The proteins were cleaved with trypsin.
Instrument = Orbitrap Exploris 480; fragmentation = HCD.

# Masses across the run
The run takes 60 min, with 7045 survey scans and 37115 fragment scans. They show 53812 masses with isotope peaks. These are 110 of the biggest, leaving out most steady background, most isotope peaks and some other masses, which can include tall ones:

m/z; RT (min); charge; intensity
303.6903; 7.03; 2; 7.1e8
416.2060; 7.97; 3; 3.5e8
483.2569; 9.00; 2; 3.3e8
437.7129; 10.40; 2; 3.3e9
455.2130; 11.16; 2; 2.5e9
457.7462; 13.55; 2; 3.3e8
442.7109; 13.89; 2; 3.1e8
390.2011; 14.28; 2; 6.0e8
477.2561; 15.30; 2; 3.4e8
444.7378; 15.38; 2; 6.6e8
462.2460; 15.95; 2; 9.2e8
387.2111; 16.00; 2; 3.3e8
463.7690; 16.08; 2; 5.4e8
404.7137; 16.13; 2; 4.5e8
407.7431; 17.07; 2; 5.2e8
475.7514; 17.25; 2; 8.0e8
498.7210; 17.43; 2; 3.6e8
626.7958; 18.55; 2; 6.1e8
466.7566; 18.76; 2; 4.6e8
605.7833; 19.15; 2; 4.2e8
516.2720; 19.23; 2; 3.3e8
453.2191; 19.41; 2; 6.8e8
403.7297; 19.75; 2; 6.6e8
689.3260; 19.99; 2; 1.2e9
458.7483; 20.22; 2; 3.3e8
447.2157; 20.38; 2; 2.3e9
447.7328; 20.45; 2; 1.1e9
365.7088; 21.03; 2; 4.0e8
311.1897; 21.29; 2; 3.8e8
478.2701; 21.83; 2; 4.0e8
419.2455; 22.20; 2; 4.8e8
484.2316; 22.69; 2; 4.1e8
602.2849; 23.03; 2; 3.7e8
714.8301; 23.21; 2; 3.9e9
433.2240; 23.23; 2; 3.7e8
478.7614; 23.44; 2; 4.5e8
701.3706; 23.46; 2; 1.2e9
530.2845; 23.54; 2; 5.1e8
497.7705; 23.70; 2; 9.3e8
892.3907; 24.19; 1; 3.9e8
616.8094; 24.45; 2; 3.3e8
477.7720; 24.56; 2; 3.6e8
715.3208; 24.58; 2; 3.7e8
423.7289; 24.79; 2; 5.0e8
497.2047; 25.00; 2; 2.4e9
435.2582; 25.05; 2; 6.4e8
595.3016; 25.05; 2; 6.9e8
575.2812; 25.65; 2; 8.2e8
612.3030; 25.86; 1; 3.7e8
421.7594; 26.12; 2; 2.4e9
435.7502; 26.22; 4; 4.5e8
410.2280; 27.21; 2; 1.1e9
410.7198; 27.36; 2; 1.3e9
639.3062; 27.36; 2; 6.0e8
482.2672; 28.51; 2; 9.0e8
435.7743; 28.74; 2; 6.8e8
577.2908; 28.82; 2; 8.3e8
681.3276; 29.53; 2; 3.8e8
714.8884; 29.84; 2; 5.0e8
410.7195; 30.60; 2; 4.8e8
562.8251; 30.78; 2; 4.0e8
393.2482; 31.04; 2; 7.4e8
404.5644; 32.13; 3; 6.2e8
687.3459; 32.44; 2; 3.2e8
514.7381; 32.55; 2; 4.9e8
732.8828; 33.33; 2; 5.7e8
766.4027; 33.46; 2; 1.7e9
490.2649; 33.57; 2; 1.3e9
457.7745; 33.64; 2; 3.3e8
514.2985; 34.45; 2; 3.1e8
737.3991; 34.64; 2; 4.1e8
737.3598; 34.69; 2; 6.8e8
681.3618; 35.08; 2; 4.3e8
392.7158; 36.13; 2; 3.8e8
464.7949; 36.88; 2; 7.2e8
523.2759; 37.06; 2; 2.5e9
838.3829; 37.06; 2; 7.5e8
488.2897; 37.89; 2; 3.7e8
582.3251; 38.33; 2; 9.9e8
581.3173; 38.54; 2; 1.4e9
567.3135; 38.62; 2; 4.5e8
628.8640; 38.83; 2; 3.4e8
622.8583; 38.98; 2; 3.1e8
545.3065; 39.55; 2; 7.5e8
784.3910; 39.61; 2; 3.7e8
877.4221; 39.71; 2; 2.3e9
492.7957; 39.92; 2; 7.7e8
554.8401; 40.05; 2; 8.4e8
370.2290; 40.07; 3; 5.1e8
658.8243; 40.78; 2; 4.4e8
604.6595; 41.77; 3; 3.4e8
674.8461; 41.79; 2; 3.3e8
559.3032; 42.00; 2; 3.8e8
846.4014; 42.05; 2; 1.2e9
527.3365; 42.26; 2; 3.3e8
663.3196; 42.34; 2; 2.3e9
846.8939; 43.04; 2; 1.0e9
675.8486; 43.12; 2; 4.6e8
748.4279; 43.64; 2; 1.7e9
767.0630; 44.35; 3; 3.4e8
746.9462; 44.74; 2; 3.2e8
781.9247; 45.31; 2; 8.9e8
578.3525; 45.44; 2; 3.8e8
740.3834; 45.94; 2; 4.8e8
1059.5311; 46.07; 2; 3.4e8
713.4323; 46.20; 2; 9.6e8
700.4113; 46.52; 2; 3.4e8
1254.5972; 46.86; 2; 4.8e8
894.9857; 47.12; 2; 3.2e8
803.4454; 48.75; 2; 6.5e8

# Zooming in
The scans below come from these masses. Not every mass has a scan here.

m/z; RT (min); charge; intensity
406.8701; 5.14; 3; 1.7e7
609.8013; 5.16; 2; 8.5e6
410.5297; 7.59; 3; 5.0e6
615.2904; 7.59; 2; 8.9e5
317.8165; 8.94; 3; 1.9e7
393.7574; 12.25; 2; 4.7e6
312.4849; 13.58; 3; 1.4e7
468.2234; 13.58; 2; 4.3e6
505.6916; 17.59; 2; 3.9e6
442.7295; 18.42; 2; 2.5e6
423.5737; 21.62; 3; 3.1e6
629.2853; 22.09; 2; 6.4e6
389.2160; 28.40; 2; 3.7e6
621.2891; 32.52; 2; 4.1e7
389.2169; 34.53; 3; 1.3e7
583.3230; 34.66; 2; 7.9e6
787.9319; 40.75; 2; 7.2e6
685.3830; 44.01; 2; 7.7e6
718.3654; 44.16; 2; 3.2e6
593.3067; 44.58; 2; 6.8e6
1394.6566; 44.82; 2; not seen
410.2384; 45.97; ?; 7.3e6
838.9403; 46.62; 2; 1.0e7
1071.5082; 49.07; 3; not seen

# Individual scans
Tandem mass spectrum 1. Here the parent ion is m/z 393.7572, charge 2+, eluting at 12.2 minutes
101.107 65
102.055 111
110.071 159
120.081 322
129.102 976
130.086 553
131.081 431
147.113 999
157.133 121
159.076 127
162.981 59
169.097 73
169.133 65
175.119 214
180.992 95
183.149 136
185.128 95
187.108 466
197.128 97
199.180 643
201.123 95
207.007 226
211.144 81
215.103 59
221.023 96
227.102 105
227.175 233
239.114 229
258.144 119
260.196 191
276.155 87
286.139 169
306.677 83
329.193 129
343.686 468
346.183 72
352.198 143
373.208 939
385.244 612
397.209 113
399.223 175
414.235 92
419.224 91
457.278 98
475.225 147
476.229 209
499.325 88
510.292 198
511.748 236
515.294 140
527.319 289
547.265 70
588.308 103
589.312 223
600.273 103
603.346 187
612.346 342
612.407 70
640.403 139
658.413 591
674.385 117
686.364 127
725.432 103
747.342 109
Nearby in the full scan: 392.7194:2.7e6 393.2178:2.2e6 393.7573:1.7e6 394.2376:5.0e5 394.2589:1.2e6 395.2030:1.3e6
Explained peaks:
y1 +K: 147.113
y2 +L: 260.196
y6: 658.413
b4: 414.235
b5 +I: 527.319
b6 +L: 640.403
y1-H2O: 129.102
y1-NH3: 130.086
b2-NH3: 211.144
b4-NH3: 397.209
b5-NH3: 510.292
a1: 101.107
a5: 499.325
a6: 612.407
prec-NH3++: 385.244
internal VAD: 286.139
internal VADI: 399.223
Proposed peptide: KVADILK
Probability: 0.30
Runners-up: KGEVLIK, 0.25
The fragments do not clearly separate these candidates.

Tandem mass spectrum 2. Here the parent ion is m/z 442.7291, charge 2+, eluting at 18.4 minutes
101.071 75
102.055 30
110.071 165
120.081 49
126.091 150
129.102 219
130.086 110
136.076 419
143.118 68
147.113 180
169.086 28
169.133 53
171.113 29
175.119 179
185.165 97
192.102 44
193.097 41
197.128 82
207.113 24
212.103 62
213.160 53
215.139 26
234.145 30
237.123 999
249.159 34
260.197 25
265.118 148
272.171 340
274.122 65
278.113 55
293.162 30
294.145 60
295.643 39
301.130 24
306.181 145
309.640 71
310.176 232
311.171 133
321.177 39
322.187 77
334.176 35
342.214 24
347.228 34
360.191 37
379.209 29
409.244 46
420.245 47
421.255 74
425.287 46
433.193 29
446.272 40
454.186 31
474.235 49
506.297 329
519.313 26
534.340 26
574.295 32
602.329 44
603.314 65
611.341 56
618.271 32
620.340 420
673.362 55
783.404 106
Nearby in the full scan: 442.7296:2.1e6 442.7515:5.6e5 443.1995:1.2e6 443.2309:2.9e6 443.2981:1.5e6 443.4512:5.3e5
Explained peaks:
y1 +K: 147.113
y2 +Y: 310.176
y3 +V: 409.244
y4 +P: 506.297
y5 +N: 620.340
y6 +Y: 783.404
b2 +TY: 265.118
y1-H2O: 129.102
y1-NH3: 130.086
y5-NH3: 603.314
a2: 237.123
internal PV-CO: 169.133
internal PV: 197.128
internal NP: 212.103
internal YN: 278.113
internal NPV: 311.171
internal PVY: 360.191
internal YNPV: 474.235
imm(Y): 136.076
Proposed peptide: TYNPVYK
Probability: 0.99
Runners-up: none in contention

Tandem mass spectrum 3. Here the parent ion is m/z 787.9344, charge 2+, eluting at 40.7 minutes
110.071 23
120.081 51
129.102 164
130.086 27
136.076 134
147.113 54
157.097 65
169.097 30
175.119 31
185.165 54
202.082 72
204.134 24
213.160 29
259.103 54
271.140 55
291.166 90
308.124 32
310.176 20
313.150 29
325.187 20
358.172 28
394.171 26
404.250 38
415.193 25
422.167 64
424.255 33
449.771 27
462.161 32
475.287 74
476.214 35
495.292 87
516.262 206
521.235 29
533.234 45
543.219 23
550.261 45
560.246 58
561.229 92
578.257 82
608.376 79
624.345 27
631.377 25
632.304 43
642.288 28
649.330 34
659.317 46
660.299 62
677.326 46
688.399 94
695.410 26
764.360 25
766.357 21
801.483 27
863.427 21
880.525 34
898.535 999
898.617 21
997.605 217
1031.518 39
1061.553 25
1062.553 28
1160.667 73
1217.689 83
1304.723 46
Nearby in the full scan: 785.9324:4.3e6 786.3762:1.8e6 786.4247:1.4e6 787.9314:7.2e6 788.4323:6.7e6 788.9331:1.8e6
Explained peaks:
y1 +K: 147.113
y2 +G: 204.134
y3 +S: 291.166
y4 +I: 404.250
y5 +A: 475.287
y7 +GV: 631.377
y8 +G: 688.399
y9 +L: 801.483
y10 +P: 898.535
y10++: 449.771
y11 +V: 997.605
y12 +Y: 1160.667
y13 +G: 1217.689
y14 +S: 1304.723
b2 +GV: 157.097
b3 +N: 271.140
b4 +S: 358.172
b5 +G: 415.193
b6 +Y: 578.257
b7 +V: 677.326
y1-NH3: 130.086
y10-H2O: 880.525
b6-H2O: 560.246
b6-NH3: 561.229
b7-H2O: 659.317
b7-NH3: 660.299
a2: 129.102
a6: 550.261
a7: 649.330
internal NS: 202.082
internal NSG: 259.103
internal SGY: 308.124
internal PLGG: 325.187
internal NSGY: 422.167
internal PLGGV: 424.255
internal PLGGVA: 495.292
imm(Y): 136.076
Proposed peptide: GVNSGYVPLGGVAISGK
Probability: 0.90
Runners-up: none in contention

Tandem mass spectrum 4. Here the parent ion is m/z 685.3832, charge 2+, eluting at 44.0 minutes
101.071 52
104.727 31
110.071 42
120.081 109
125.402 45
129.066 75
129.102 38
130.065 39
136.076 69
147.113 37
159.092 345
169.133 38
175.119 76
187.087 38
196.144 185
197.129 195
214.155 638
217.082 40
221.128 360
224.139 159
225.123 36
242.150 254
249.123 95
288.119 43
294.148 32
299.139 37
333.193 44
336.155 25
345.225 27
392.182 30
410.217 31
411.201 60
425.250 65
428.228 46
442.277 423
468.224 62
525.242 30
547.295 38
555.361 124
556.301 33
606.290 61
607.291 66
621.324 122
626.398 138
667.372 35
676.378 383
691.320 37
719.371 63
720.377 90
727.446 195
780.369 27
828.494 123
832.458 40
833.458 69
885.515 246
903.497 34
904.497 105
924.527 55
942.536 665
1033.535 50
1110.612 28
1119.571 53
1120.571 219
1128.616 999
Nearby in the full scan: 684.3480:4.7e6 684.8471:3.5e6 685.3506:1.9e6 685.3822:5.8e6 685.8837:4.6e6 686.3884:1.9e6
Explained peaks:
y1 +R: 175.119
y3 +GL: 345.225
y4 +P: 442.277
y5 +L: 555.361
y6 +A: 626.398
y7 +T: 727.446
y8 +T: 828.494
y9 +G: 885.515
y10 +G: 942.536
y11 +W: 1128.616
b2 +QI: 242.150
b3 +W: 428.228
y4-NH3: 425.250
y10-H2O: 924.527
y11-H2O: 1110.612
y11-NH3++: 556.301
b2-H2O: 224.139
b2-NH3: 225.123
b3-H2O: 410.217
b3-NH3: 411.201
b4-NH3: 468.224
b5-NH3: 525.242
a1: 101.071
a2: 214.155
prec-H2O++: 676.378
imm(W): 159.092
Proposed peptide: QIWGGTTALPGLR
Probability: 0.99
Runners-up: none in contention
Looks chimeric with: TFSEAIISGEWK, 2+, precursor 684.35. Ions: y1 147.113, b2 249.123, y2 333.193, b3 336.155, y5 606.290, y6 719.371, y7 832.458, y8 903.497, y10 1119.571

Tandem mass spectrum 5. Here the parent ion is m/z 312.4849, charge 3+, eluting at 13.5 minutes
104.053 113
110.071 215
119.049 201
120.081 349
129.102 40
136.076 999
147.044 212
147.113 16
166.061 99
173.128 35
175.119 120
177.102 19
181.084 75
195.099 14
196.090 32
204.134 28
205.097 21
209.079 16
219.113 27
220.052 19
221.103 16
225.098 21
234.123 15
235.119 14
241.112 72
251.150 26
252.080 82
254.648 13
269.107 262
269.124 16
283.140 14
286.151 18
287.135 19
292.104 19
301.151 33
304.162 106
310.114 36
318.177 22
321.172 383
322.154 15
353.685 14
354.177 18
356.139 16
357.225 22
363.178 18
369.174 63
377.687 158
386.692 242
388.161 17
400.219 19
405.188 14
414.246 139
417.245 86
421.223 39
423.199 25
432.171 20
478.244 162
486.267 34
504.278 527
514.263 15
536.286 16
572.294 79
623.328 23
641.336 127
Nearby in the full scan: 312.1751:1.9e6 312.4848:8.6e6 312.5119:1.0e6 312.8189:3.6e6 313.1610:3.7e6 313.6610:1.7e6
Explained peaks:
y1 +R: 175.119
y2 +E: 304.162
y3 +L: 417.245
y4 +S: 504.278
y5 +H: 641.336
y5++: 321.172
y6++ +M: 386.692
b3 +YMH: 432.171
y2-H2O: 286.151
y2-NH3: 287.135
y3-NH3: 400.219
y4-H2O: 486.267
y5-H2O: 623.328
y6-H2O++: 377.687
internal HS: 225.098
internal MH-CO: 241.112
internal MH: 269.107
internal MHS: 356.139
imm(M): 104.053
imm(H): 110.071
imm(Y): 136.076
Proposed peptide: YMHSLER
Probability: 0.99
Runners-up: none in contention

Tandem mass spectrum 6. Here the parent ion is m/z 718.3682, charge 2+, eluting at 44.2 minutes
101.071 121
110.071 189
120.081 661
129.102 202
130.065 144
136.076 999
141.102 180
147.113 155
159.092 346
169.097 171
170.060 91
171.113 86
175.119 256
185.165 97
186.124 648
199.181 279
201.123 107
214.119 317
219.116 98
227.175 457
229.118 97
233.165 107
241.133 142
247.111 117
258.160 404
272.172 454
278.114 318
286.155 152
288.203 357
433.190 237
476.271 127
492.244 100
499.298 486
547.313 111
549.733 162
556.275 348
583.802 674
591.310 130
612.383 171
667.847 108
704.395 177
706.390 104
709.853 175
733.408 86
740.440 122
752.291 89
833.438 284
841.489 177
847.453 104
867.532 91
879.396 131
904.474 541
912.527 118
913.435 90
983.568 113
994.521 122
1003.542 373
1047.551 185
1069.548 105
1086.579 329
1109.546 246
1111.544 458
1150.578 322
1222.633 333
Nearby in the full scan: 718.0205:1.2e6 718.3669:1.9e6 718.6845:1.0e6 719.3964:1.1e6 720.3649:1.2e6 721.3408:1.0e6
Explained peaks:
y1 +R: 175.119
y4 +ETS: 492.244
y5 +V: 591.310
y6 +L: 704.395
y7 +E: 833.438
y8 +A: 904.474
y9 +V: 1003.542
y10 +M(+15.99): 1150.578
b2 +WV: 286.155
b3 +M(+15.99): 433.190
y10-CH4SO: 1086.579
a2: 258.160
prec-NH3++: 709.853
imm(W): 159.092
Proposed peptide: WVM(+15.99)VAELVETSR
Probability: 0.99
Runners-up: none in contention

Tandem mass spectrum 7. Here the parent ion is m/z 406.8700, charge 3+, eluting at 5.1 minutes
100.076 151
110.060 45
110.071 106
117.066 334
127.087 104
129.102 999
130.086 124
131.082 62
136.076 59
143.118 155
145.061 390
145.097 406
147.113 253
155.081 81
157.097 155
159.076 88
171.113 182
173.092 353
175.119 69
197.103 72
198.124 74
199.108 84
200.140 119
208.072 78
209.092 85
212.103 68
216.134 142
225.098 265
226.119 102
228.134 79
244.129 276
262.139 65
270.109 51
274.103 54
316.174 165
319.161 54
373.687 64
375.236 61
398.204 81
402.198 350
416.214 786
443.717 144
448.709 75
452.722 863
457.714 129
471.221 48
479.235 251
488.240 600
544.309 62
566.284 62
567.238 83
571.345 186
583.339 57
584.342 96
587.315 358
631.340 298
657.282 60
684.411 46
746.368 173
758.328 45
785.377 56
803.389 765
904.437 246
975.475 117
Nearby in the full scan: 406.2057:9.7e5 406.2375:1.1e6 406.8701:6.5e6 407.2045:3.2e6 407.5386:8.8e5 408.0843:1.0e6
Explained peaks:
y1 +K: 147.113
y2 +D: 262.139
y3 +G: 319.161
y5 +KP: 544.309
y6 +S: 631.340
y6++: 316.174
y7 +D: 746.368
y7++: 373.687
y9 +TG: 904.437
y9++: 452.722
y10 +A: 975.475
y10++: 488.240
y12++ +GV: 566.284
b2 +SG: 145.061
b3 +V: 244.129
b5 +AT: 416.214
b9: 803.389
b9++: 402.198
b11++ +PG: 479.235
y1-H2O: 129.102
y1-NH3: 130.086
y9-H2O++: 443.717
b3-H2O: 226.119
b5-H2O: 398.204
b8-H2O: 657.282
b9-H2O: 785.377
a2: 117.066
a3: 216.134
internal PG-CO: 127.087
internal TG-CO: 131.082
internal VA-CO: 143.118
internal AT-CO: 145.097
internal PG: 155.081
internal GV: 157.097
internal TG: 159.076
internal VA: 171.113
internal AT: 173.092
internal GVA: 228.134
internal PGD: 270.109
internal TGD: 274.103
Proposed peptide: SGVATGDSKPGDK
Probability: 0.99
Runners-up: none in contention

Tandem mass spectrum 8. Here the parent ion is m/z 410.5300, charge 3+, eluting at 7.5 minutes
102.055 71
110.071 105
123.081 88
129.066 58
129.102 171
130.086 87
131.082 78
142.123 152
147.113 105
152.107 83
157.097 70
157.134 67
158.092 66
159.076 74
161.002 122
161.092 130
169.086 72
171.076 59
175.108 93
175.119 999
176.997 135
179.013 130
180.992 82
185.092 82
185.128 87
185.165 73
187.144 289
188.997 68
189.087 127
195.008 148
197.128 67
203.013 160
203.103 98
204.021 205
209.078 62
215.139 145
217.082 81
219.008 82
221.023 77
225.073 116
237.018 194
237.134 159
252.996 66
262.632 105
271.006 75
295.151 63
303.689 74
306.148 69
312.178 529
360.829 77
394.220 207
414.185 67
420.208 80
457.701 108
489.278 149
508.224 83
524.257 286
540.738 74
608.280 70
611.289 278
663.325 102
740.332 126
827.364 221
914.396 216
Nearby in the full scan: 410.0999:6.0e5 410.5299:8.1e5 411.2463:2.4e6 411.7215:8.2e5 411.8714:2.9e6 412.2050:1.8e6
Explained peaks:
y1 +R: 175.119
y2 +H: 312.178
y4 +PD: 524.257
y4++: 262.632
y5 +S: 611.289
y5++: 306.148
y6 +E: 740.332
y7 +S: 827.364
y7++: 414.185
y8 +S: 914.396
y8++: 457.701
y9++ +T: 508.224
b2 +LT: 215.139
y1-NH3: 158.092
y2-NH3: 295.151
b2-H2O: 197.128
a2: 187.144
internal SP-CO: 157.097
internal TS-CO: 161.092
internal TS-H2O: 171.076
internal TT-CO: 175.108
internal SP: 185.092
internal TS: 189.087
internal TT: 203.103
internal SE: 217.082
imm(E): 102.055
imm(H): 110.071
Proposed peptide: LTTSSESPDHR
Probability: 0.99
Runners-up: none in contention

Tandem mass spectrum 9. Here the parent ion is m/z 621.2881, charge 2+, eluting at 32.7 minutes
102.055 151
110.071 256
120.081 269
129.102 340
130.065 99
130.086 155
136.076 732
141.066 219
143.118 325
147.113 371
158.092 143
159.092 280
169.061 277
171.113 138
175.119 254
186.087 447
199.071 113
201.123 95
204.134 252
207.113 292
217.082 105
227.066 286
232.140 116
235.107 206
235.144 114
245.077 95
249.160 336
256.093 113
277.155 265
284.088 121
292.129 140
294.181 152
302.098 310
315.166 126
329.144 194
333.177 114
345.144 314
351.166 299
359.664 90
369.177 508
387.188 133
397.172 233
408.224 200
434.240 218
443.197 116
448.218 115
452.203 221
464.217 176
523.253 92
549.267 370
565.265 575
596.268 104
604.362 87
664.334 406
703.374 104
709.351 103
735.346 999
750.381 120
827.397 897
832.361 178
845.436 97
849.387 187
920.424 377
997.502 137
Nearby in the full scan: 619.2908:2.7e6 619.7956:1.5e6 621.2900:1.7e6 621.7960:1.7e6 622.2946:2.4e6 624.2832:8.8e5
Explained peaks:
y1 +K: 147.113
y2 +G: 204.134
y3 +E: 333.177
y4 +M: 464.217
y5 +T: 565.265
y6 +V: 664.334
y7 +Y: 827.397
y9 +GI: 997.502
b2 +ED: 245.077
b3 +G: 302.098
y1-H2O: 129.102
y1-NH3: 130.086
y3-H2O: 315.166
b2-H2O: 227.066
b3-H2O: 284.088
b4-H2O: 397.172
a1: 102.055
a2: 217.082
imm(Y): 136.076
Proposed peptide: EDGIYVTMEGK
Probability: 0.99
Runners-up: none in contention

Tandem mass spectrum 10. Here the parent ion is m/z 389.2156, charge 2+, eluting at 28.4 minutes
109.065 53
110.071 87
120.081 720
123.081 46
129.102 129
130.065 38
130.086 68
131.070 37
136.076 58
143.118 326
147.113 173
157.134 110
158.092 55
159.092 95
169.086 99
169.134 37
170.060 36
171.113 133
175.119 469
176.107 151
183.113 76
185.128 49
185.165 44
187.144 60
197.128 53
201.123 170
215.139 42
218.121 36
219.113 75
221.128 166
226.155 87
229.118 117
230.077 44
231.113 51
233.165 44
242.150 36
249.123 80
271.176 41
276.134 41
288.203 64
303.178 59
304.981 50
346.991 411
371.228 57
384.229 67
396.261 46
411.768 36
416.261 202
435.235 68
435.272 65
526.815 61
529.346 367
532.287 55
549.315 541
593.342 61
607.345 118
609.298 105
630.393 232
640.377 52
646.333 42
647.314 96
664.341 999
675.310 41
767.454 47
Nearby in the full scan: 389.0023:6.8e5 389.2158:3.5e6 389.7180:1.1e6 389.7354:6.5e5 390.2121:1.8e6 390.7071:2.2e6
Explained peaks: none made
Proposed peptide: unassigned

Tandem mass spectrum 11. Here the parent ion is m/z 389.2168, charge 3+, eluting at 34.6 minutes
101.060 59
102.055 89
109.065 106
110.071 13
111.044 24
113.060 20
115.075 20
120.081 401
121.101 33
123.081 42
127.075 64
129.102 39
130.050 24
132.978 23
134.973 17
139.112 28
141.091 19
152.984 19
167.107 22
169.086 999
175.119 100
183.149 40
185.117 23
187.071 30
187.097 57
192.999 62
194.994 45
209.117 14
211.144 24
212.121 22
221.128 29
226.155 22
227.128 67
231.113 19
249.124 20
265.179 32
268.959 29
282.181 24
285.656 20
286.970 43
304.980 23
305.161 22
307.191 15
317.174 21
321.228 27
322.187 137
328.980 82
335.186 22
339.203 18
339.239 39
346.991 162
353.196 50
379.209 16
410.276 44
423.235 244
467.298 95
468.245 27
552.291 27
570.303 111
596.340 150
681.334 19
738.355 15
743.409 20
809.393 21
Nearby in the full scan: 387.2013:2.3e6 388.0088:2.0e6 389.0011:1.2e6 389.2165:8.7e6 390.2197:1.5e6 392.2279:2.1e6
Explained peaks:
y1 +R: 175.119
y2 +F: 322.187
y3 +T: 423.235
y3++: 212.121
y4 +F: 570.303
y4++: 285.656
b2 +KP: 226.155
b3 +L: 339.239
b4 +A: 410.276
b5 +G: 467.298
b6 +E: 596.340
b7 +F: 743.409
y2-NH3: 305.161
y4-H2O: 552.291
y5-H2O: 681.334
y6-H2O: 738.355
y7-H2O: 809.393
b3-H2O: 321.228
internal PLA: 282.181
internal PLAG: 339.203
internal PLAGE: 468.245
imm(E): 102.055
imm(F): 120.081
Proposed peptide: KPLAGEFTFR
Probability: 0.99
Runners-up: none in contention

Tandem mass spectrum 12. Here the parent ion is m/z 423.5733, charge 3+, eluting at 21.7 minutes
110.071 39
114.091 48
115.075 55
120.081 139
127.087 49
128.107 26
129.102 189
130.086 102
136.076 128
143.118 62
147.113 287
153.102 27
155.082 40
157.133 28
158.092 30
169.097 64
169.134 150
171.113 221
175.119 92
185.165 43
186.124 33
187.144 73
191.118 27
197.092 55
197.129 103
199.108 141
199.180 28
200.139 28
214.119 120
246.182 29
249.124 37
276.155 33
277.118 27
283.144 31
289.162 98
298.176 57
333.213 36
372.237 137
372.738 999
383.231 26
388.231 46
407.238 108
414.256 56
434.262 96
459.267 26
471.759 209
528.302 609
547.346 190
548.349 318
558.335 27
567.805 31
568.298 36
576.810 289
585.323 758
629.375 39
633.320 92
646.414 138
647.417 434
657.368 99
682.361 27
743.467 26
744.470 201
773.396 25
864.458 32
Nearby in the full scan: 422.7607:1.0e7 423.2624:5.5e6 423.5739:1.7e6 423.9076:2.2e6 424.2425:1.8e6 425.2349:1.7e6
Explained peaks:
y1 +R: 175.119
y3 +GG: 289.162
y4 +V: 388.231
y5 +A: 459.267
y7 +PT: 657.368
y8++ +R: 407.238
y9++ +E: 471.759
y10++ +L: 528.302
y11++ +N: 585.323
b2 +VN: 214.119
y1-NH3: 158.092
y11-NH3++: 576.810
b2-NH3: 197.092
b8-NH3: 864.458
a2: 186.124
Proposed peptide: VNLERPTAVGGR
Probability: 0.99
Runners-up: none in contention
Looks chimeric with: TPVLTSVK, 2+, precursor 422.76. Ions: y1 147.113, b2 199.108, y2 246.182, b3 298.176, y3 333.213, y4 434.262, y5 547.346, y6 646.414, y7 743.467

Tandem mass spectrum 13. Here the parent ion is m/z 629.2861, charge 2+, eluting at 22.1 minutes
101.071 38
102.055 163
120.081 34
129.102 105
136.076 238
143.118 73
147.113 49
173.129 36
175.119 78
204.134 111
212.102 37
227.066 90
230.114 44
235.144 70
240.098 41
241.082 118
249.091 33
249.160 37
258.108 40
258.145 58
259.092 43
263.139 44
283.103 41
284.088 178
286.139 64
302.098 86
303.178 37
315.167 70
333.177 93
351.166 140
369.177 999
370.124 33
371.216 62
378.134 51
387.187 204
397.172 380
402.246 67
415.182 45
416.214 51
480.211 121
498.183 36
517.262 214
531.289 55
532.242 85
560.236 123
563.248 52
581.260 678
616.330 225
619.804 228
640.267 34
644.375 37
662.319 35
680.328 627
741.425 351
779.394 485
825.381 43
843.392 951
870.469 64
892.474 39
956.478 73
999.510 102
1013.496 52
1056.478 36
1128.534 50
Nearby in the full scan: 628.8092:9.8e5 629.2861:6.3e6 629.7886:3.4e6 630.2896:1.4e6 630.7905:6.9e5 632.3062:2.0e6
Compared with scan 9, the neutral mass is about 16.00 Da heavier. Shared peaks include scan 9's b3, y1, y2 and y3. Moved by the same mass: that scan's y4 to 480.211, y5 to 581.260, y6 to 680.328, y7 to 843.392, y9 to 1013.496.
Explained peaks:
y1 +K: 147.113
y2 +G: 204.134
y3 +E: 333.177
y4 +M(+15.99): 480.211
y5 +T: 581.260
y6 +V: 680.328
y7 +Y: 843.392
y8 +I: 956.478
y9 +G: 1013.496
y10 +D: 1128.534
b3 +EDG: 302.098
b4 +I: 415.182
y1-H2O: 129.102
y3-H2O: 315.167
y4-CH4SO: 416.214
y5-CH4SO: 517.262
y5-H2O: 563.248
y6-CH4SO: 616.330
y6-H2O: 662.319
y7-CH4SO: 779.394
y7-H2O: 825.381
y8-CH4SO: 892.474
b2-H2O: 227.066
b3-H2O: 284.088
b4-H2O: 397.172
b5-H2O: 560.236
a1: 102.055
a4: 387.187
internal YV-CO: 235.144
internal TM(+15.99): 249.091
internal YV: 263.139
internal DGI: 286.139
internal TM(+15.99)E: 378.134
imm(Y): 136.076
Proposed peptide: EDGIYVTM(+15.99)EGK
Probability: 0.99
Runners-up: none in contention

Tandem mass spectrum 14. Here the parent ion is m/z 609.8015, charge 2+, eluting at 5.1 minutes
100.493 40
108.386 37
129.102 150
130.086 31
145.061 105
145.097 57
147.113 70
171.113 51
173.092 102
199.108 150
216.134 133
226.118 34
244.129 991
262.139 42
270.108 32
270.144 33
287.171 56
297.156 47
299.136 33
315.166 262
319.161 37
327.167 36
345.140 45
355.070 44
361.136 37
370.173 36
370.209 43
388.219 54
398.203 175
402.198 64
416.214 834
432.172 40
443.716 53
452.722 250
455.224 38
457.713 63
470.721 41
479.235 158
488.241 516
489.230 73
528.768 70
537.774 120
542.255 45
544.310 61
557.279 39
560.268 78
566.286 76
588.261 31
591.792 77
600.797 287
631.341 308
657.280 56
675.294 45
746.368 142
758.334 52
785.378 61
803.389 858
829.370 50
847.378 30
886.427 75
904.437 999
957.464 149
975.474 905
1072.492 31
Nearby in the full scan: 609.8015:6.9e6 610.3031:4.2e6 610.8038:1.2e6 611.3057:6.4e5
Same neutral mass as scan 7, at another charge and at about the same time. Shared peaks include that scan's y5, y6, y7, y9, y9++, y10, y10++ and y12++.
Explained peaks:
y1 +K: 147.113
y2 +D: 262.139
y3 +G: 319.161
y5 +KP: 544.310
y6 +S: 631.341
y7 +D: 746.368
y9 +TG: 904.437
y9++: 452.722
y10 +A: 975.474
y10++: 488.241
y11++ +V: 537.774
y12++ +G: 566.286
b2 +SG: 145.061
b3 +V: 244.129
b4 +A: 315.166
b5 +T: 416.214
b7 +GD: 588.261
b8 +S: 675.294
b9 +K: 803.389
b9++: 402.198
b11 +PG: 957.464
b11++: 479.235
b12 +D: 1072.492
y1-H2O: 129.102
y1-NH3: 130.086
y9-H2O: 886.427
y9-H2O++: 443.716
y11-H2O++: 528.768
y12-H2O++: 557.279
b3-H2O: 226.118
b4-H2O: 297.156
b5-H2O: 398.203
b6-H2O: 455.224
b8-H2O: 657.280
b9-H2O: 785.378
b11-NH3++: 470.721
a3: 216.134
a4: 287.171
a5: 388.219
a7: 560.268
prec-H2O++: 600.797
internal AT-CO: 145.097
internal VA: 171.113
internal AT: 173.092
internal PGD: 270.108
internal ATGD: 345.140
internal TGDS: 361.136
internal SKPG: 370.209
Proposed peptide: SGVATGDSKPGDK
Probability: 0.99
Runners-up: none in contention

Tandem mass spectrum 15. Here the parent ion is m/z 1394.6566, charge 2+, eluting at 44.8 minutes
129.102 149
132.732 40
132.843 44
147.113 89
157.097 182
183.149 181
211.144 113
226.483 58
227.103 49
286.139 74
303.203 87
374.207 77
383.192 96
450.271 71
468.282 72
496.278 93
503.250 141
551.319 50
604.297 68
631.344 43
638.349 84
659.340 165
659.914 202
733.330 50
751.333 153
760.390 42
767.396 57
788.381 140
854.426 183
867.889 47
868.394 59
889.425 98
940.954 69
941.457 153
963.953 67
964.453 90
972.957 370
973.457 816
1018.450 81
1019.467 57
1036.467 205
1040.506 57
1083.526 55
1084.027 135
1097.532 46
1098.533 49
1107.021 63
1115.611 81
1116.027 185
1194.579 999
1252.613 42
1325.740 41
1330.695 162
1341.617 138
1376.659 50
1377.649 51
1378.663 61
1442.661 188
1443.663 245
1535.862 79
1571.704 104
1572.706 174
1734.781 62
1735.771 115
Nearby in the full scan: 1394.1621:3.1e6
Explained peaks: none made
Proposed peptide: unidentified

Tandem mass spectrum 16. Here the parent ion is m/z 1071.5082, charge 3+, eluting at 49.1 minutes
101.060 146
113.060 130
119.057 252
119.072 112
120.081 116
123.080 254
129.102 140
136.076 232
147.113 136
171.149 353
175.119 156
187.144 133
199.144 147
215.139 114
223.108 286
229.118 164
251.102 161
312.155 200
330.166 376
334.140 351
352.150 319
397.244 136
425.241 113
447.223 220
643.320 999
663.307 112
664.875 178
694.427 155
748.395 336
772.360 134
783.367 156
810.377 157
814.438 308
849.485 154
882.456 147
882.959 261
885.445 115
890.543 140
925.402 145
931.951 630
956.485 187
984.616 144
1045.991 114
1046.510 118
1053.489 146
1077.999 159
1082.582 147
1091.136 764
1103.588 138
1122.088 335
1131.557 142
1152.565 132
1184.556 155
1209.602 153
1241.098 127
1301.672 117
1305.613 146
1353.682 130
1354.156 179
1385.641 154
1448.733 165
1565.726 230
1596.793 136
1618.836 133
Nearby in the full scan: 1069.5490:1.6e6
Explained peaks:
y1 +K: 147.113
y18++: 1077.999
y20++ +NV: 1184.556
y21++ +L: 1241.098
y22++ +E: 1305.613
y23++ +C(+57.02): 1385.641
b2 +LD: 229.118
b3 +T: 330.166
y1-H2O: 129.102
b3-H2O: 312.155
b4-H2O: 425.241
imm(Y): 136.076
Proposed peptide: LDTLC(+57.02)ELNVM(+15.99)EQVYNLGHSTIM(+15.99)QSAWK
Probability: 0.45
Runners-up: IDTLC(+57.02)ELNVM(+15.99)EQVYNLGHSTIM(+15.99)QSAWK, 0.45
I/L variants: identical fragment masses.

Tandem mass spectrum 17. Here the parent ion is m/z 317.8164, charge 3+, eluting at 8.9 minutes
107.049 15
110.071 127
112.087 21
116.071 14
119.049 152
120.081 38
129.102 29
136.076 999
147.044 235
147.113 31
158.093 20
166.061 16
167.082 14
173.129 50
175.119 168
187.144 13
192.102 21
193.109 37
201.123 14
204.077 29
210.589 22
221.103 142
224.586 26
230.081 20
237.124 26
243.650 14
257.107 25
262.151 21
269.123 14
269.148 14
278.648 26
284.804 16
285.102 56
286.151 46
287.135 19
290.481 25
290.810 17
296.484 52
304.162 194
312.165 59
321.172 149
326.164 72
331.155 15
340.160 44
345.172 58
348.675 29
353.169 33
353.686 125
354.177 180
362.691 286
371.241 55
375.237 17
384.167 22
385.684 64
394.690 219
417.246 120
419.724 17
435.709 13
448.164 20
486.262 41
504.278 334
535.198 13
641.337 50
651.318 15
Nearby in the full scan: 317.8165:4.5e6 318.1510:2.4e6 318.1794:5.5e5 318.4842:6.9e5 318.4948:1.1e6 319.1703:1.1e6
Relative to scan 5, this peptide measures about 15.99 Da heavier. The peaks in common include scan 5's y1, y2, y3, y4, y5 and y5++. Shifted by that mass, divided by the ion's charge: that scan's b3 to 448.164, y6++ to 394.690.
Explained peaks:
y1 +R: 175.119
y2 +E: 304.162
y3 +L: 417.246
y4 +S: 504.278
y5 +H: 641.337
y5++: 321.172
y6++ +M(+15.99): 394.690
b3 +YM(+15.99)H: 448.164
b3++: 224.586
b4 +S: 535.198
y1-NH3: 158.093
y2-H2O: 286.151
y2-NH3: 287.135
y5-H2O++: 312.165
y6-CH4SO++: 362.691
y6-H2O++: 385.684
b3-CH4SO: 384.167
prec-CH4SO+++: 296.484
internal SL-CO: 173.129
internal SL: 201.123
internal M(+15.99)H-CO: 257.107
internal M(+15.99)H: 285.102
imm(H): 110.071
imm(R-NH3): 112.087
imm(Y): 136.076
Proposed peptide: YM(+15.99)HSLER
Probability: 0.99
Runners-up: none in contention

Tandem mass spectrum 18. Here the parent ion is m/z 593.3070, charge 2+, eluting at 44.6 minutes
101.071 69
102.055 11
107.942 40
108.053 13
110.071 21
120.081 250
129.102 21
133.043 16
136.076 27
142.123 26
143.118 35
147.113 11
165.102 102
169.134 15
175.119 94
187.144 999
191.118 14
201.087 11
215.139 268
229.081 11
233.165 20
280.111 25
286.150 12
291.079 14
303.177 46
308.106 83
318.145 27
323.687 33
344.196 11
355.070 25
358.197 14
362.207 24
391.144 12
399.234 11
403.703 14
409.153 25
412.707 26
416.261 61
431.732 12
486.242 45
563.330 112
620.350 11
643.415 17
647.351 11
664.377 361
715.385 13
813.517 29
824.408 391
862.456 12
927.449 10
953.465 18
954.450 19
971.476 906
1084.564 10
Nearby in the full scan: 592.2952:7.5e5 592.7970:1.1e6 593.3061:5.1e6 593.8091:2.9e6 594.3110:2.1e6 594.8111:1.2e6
Explained peaks:
y1 +R: 175.119
y2 +Q: 303.177
y3 +L: 416.261
y4 +F: 563.330
y5 +T: 664.377
y6 +C(+57.02): 824.408
y6++: 412.707
y7 +F: 971.476
y7++: 486.242
y8 +I: 1084.564
b2 +TI: 215.139
b3 +F: 362.207
y2-NH3: 286.150
y3-NH3: 399.234
y5-NH3: 647.351
y5-H2O++: 323.687
y6-H2O++: 403.703
y7-H2O: 953.465
y7-NH3: 954.450
b3-H2O: 344.196
a2: 187.144
internal FC(+57.02)-CO: 280.111
internal FC(+57.02): 308.106
internal FC(+57.02)T-H2O: 391.144
internal FC(+57.02)T: 409.153
imm(Q): 101.071
imm(F): 120.081
imm(C(cam)): 133.043
Proposed peptide: TIFC(+57.02)TFLQR
Probability: 0.99
Runners-up: none in contention

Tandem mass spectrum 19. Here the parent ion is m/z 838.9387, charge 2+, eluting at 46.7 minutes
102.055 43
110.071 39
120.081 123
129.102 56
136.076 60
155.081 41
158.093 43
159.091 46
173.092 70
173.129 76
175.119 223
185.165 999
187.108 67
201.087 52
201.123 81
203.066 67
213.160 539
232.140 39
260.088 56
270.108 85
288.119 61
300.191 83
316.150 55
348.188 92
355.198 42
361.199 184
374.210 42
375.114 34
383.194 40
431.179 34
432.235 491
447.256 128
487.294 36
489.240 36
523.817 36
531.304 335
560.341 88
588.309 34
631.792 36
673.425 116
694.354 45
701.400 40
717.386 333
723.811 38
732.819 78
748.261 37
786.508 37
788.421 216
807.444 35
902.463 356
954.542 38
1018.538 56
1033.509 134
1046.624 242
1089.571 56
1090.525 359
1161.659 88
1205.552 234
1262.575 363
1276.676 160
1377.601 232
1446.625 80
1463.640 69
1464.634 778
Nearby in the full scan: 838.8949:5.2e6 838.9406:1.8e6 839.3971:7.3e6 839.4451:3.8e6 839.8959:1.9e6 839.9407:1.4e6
Explained peaks:
y3 +NSK: 348.188
y4 +V: 447.256
y5 +I: 560.341
y6 +L: 673.425
y7 +I: 786.508
y9 +PY: 1046.624
y9++: 523.817
y10 +D: 1161.659
y11 +D: 1276.676
b2 +EA: 201.087
b3 +S: 288.119
y1-H2O: 129.102
b3-H2O: 270.108
b4-H2O: 383.194
a1: 102.055
a2: 173.092
imm(Y): 136.076
Proposed peptide: EASLDDPYILIVNSK
Probability: 0.99
Runners-up: none in contention

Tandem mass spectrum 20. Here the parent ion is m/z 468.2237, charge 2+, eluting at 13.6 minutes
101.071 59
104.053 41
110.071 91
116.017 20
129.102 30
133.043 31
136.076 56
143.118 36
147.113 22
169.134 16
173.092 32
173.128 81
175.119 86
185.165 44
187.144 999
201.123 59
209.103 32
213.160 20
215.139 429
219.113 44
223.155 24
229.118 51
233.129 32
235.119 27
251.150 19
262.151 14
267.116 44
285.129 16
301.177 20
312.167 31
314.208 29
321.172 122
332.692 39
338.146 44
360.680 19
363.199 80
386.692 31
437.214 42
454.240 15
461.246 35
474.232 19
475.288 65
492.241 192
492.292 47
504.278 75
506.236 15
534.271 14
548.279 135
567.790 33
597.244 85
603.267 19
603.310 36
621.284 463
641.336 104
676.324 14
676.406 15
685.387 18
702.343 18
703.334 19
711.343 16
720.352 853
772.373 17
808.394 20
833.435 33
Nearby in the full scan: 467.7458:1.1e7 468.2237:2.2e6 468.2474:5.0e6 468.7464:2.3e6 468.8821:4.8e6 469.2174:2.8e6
Same neutral mass as scan 5, in a different charge state and at about the same time. The peaks in common include scan 5's y1, y4, y5, y5++ and y6++.
Explained peaks:
y1 +R: 175.119
y4 +SLE: 504.278
y5 +H: 641.336
y5++: 321.172
y6 +M: 772.373
y6++: 386.692
y5-H2O++: 312.167
a2: 267.116
imm(M): 104.053
imm(H): 110.071
imm(Y): 136.076
Proposed peptide: YMHSLER
Probability: 0.85
Runners-up: none in contention
Looks chimeric with: TLVEETSR, 2+, precursor 467.74. Ions: b2 215.139, y2 262.151, b3 314.208, y3 363.199, y4 492.241, y5 621.284, y6 720.352, y7 833.435

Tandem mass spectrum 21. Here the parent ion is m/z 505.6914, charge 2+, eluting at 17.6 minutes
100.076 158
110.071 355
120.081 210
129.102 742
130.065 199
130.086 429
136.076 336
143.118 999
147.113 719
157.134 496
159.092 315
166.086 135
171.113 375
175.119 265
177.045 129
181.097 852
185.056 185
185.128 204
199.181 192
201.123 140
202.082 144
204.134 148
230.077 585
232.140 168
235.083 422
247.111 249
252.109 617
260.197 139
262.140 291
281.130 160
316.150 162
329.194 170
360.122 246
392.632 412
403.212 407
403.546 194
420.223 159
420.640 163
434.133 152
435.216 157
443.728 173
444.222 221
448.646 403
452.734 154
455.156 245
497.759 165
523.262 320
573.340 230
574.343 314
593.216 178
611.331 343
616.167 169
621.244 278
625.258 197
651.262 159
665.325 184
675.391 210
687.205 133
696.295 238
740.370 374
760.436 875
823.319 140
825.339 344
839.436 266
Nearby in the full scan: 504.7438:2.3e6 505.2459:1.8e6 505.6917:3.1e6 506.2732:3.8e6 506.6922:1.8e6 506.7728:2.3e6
Explained peaks: none made
Proposed peptide: unidentified

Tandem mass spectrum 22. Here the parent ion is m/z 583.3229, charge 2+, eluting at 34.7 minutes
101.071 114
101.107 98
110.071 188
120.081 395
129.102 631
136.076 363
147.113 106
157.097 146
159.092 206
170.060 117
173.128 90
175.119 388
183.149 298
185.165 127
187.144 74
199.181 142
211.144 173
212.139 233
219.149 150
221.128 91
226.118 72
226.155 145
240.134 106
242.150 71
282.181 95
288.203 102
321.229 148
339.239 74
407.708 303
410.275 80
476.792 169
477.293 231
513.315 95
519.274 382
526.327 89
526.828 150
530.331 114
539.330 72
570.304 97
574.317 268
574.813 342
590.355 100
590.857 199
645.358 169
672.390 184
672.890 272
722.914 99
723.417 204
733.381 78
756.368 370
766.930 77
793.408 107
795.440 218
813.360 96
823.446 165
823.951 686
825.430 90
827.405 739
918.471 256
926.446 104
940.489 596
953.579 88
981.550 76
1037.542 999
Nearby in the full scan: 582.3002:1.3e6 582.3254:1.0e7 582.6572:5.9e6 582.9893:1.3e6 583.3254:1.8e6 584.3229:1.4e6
The same neutral mass as scan 11, at another charge and at about the same time. Recurring here: scan 11's b2, b3, b4, y1 and y4.
Explained peaks:
y1 +R: 175.119
y4 +FTF: 570.304
y6 +GE: 756.368
y7 +A: 827.405
y8 +L: 940.489
y9 +P: 1037.542
y9++: 519.274
b2 +KP: 226.155
b3 +L: 339.239
b4 +A: 410.275
b3-H2O: 321.229
a1: 101.107
prec-H2O++: 574.317
prec-NH3++: 574.813
internal LAG: 242.150
internal PLA: 282.181
imm(F): 120.081
Proposed peptide: KPLAGEFTFR
Probability: 0.99
Runners-up: none in contention

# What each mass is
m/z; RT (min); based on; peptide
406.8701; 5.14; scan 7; SGVATGDSKPGDK
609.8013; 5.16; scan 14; SGVATGDSKPGDK
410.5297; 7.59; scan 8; LTTSSESPDHR
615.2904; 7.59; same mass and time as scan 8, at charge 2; LTTSSESPDHR
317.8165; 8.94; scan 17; YM(+15.99)HSLER
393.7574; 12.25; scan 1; KVADILK (only a guess)
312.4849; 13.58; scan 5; YMHSLER
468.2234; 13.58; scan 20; YMHSLER
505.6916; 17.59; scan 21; unknown
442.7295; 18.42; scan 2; TYNPVYK
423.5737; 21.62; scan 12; VNLERPTAVGGR
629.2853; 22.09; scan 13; EDGIYVTM(+15.99)EGK
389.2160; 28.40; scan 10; unknown
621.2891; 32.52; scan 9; EDGIYVTMEGK
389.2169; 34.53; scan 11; KPLAGEFTFR
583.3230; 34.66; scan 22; KPLAGEFTFR
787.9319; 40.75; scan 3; GVNSGYVPLGGVAISGK
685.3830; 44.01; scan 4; QIWGGTTALPGLR
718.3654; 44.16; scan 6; WVM(+15.99)VAELVETSR
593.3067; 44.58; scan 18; TIFC(+57.02)TFLQR
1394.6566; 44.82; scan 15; unknown
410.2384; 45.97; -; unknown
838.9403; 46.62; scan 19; EASLDDPYILIVNSK
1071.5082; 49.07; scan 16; LDTLC(+57.02)ELNVM(+15.99)EQVYNLGHSTIM(+15.99)QSAWK (I or L uncertain)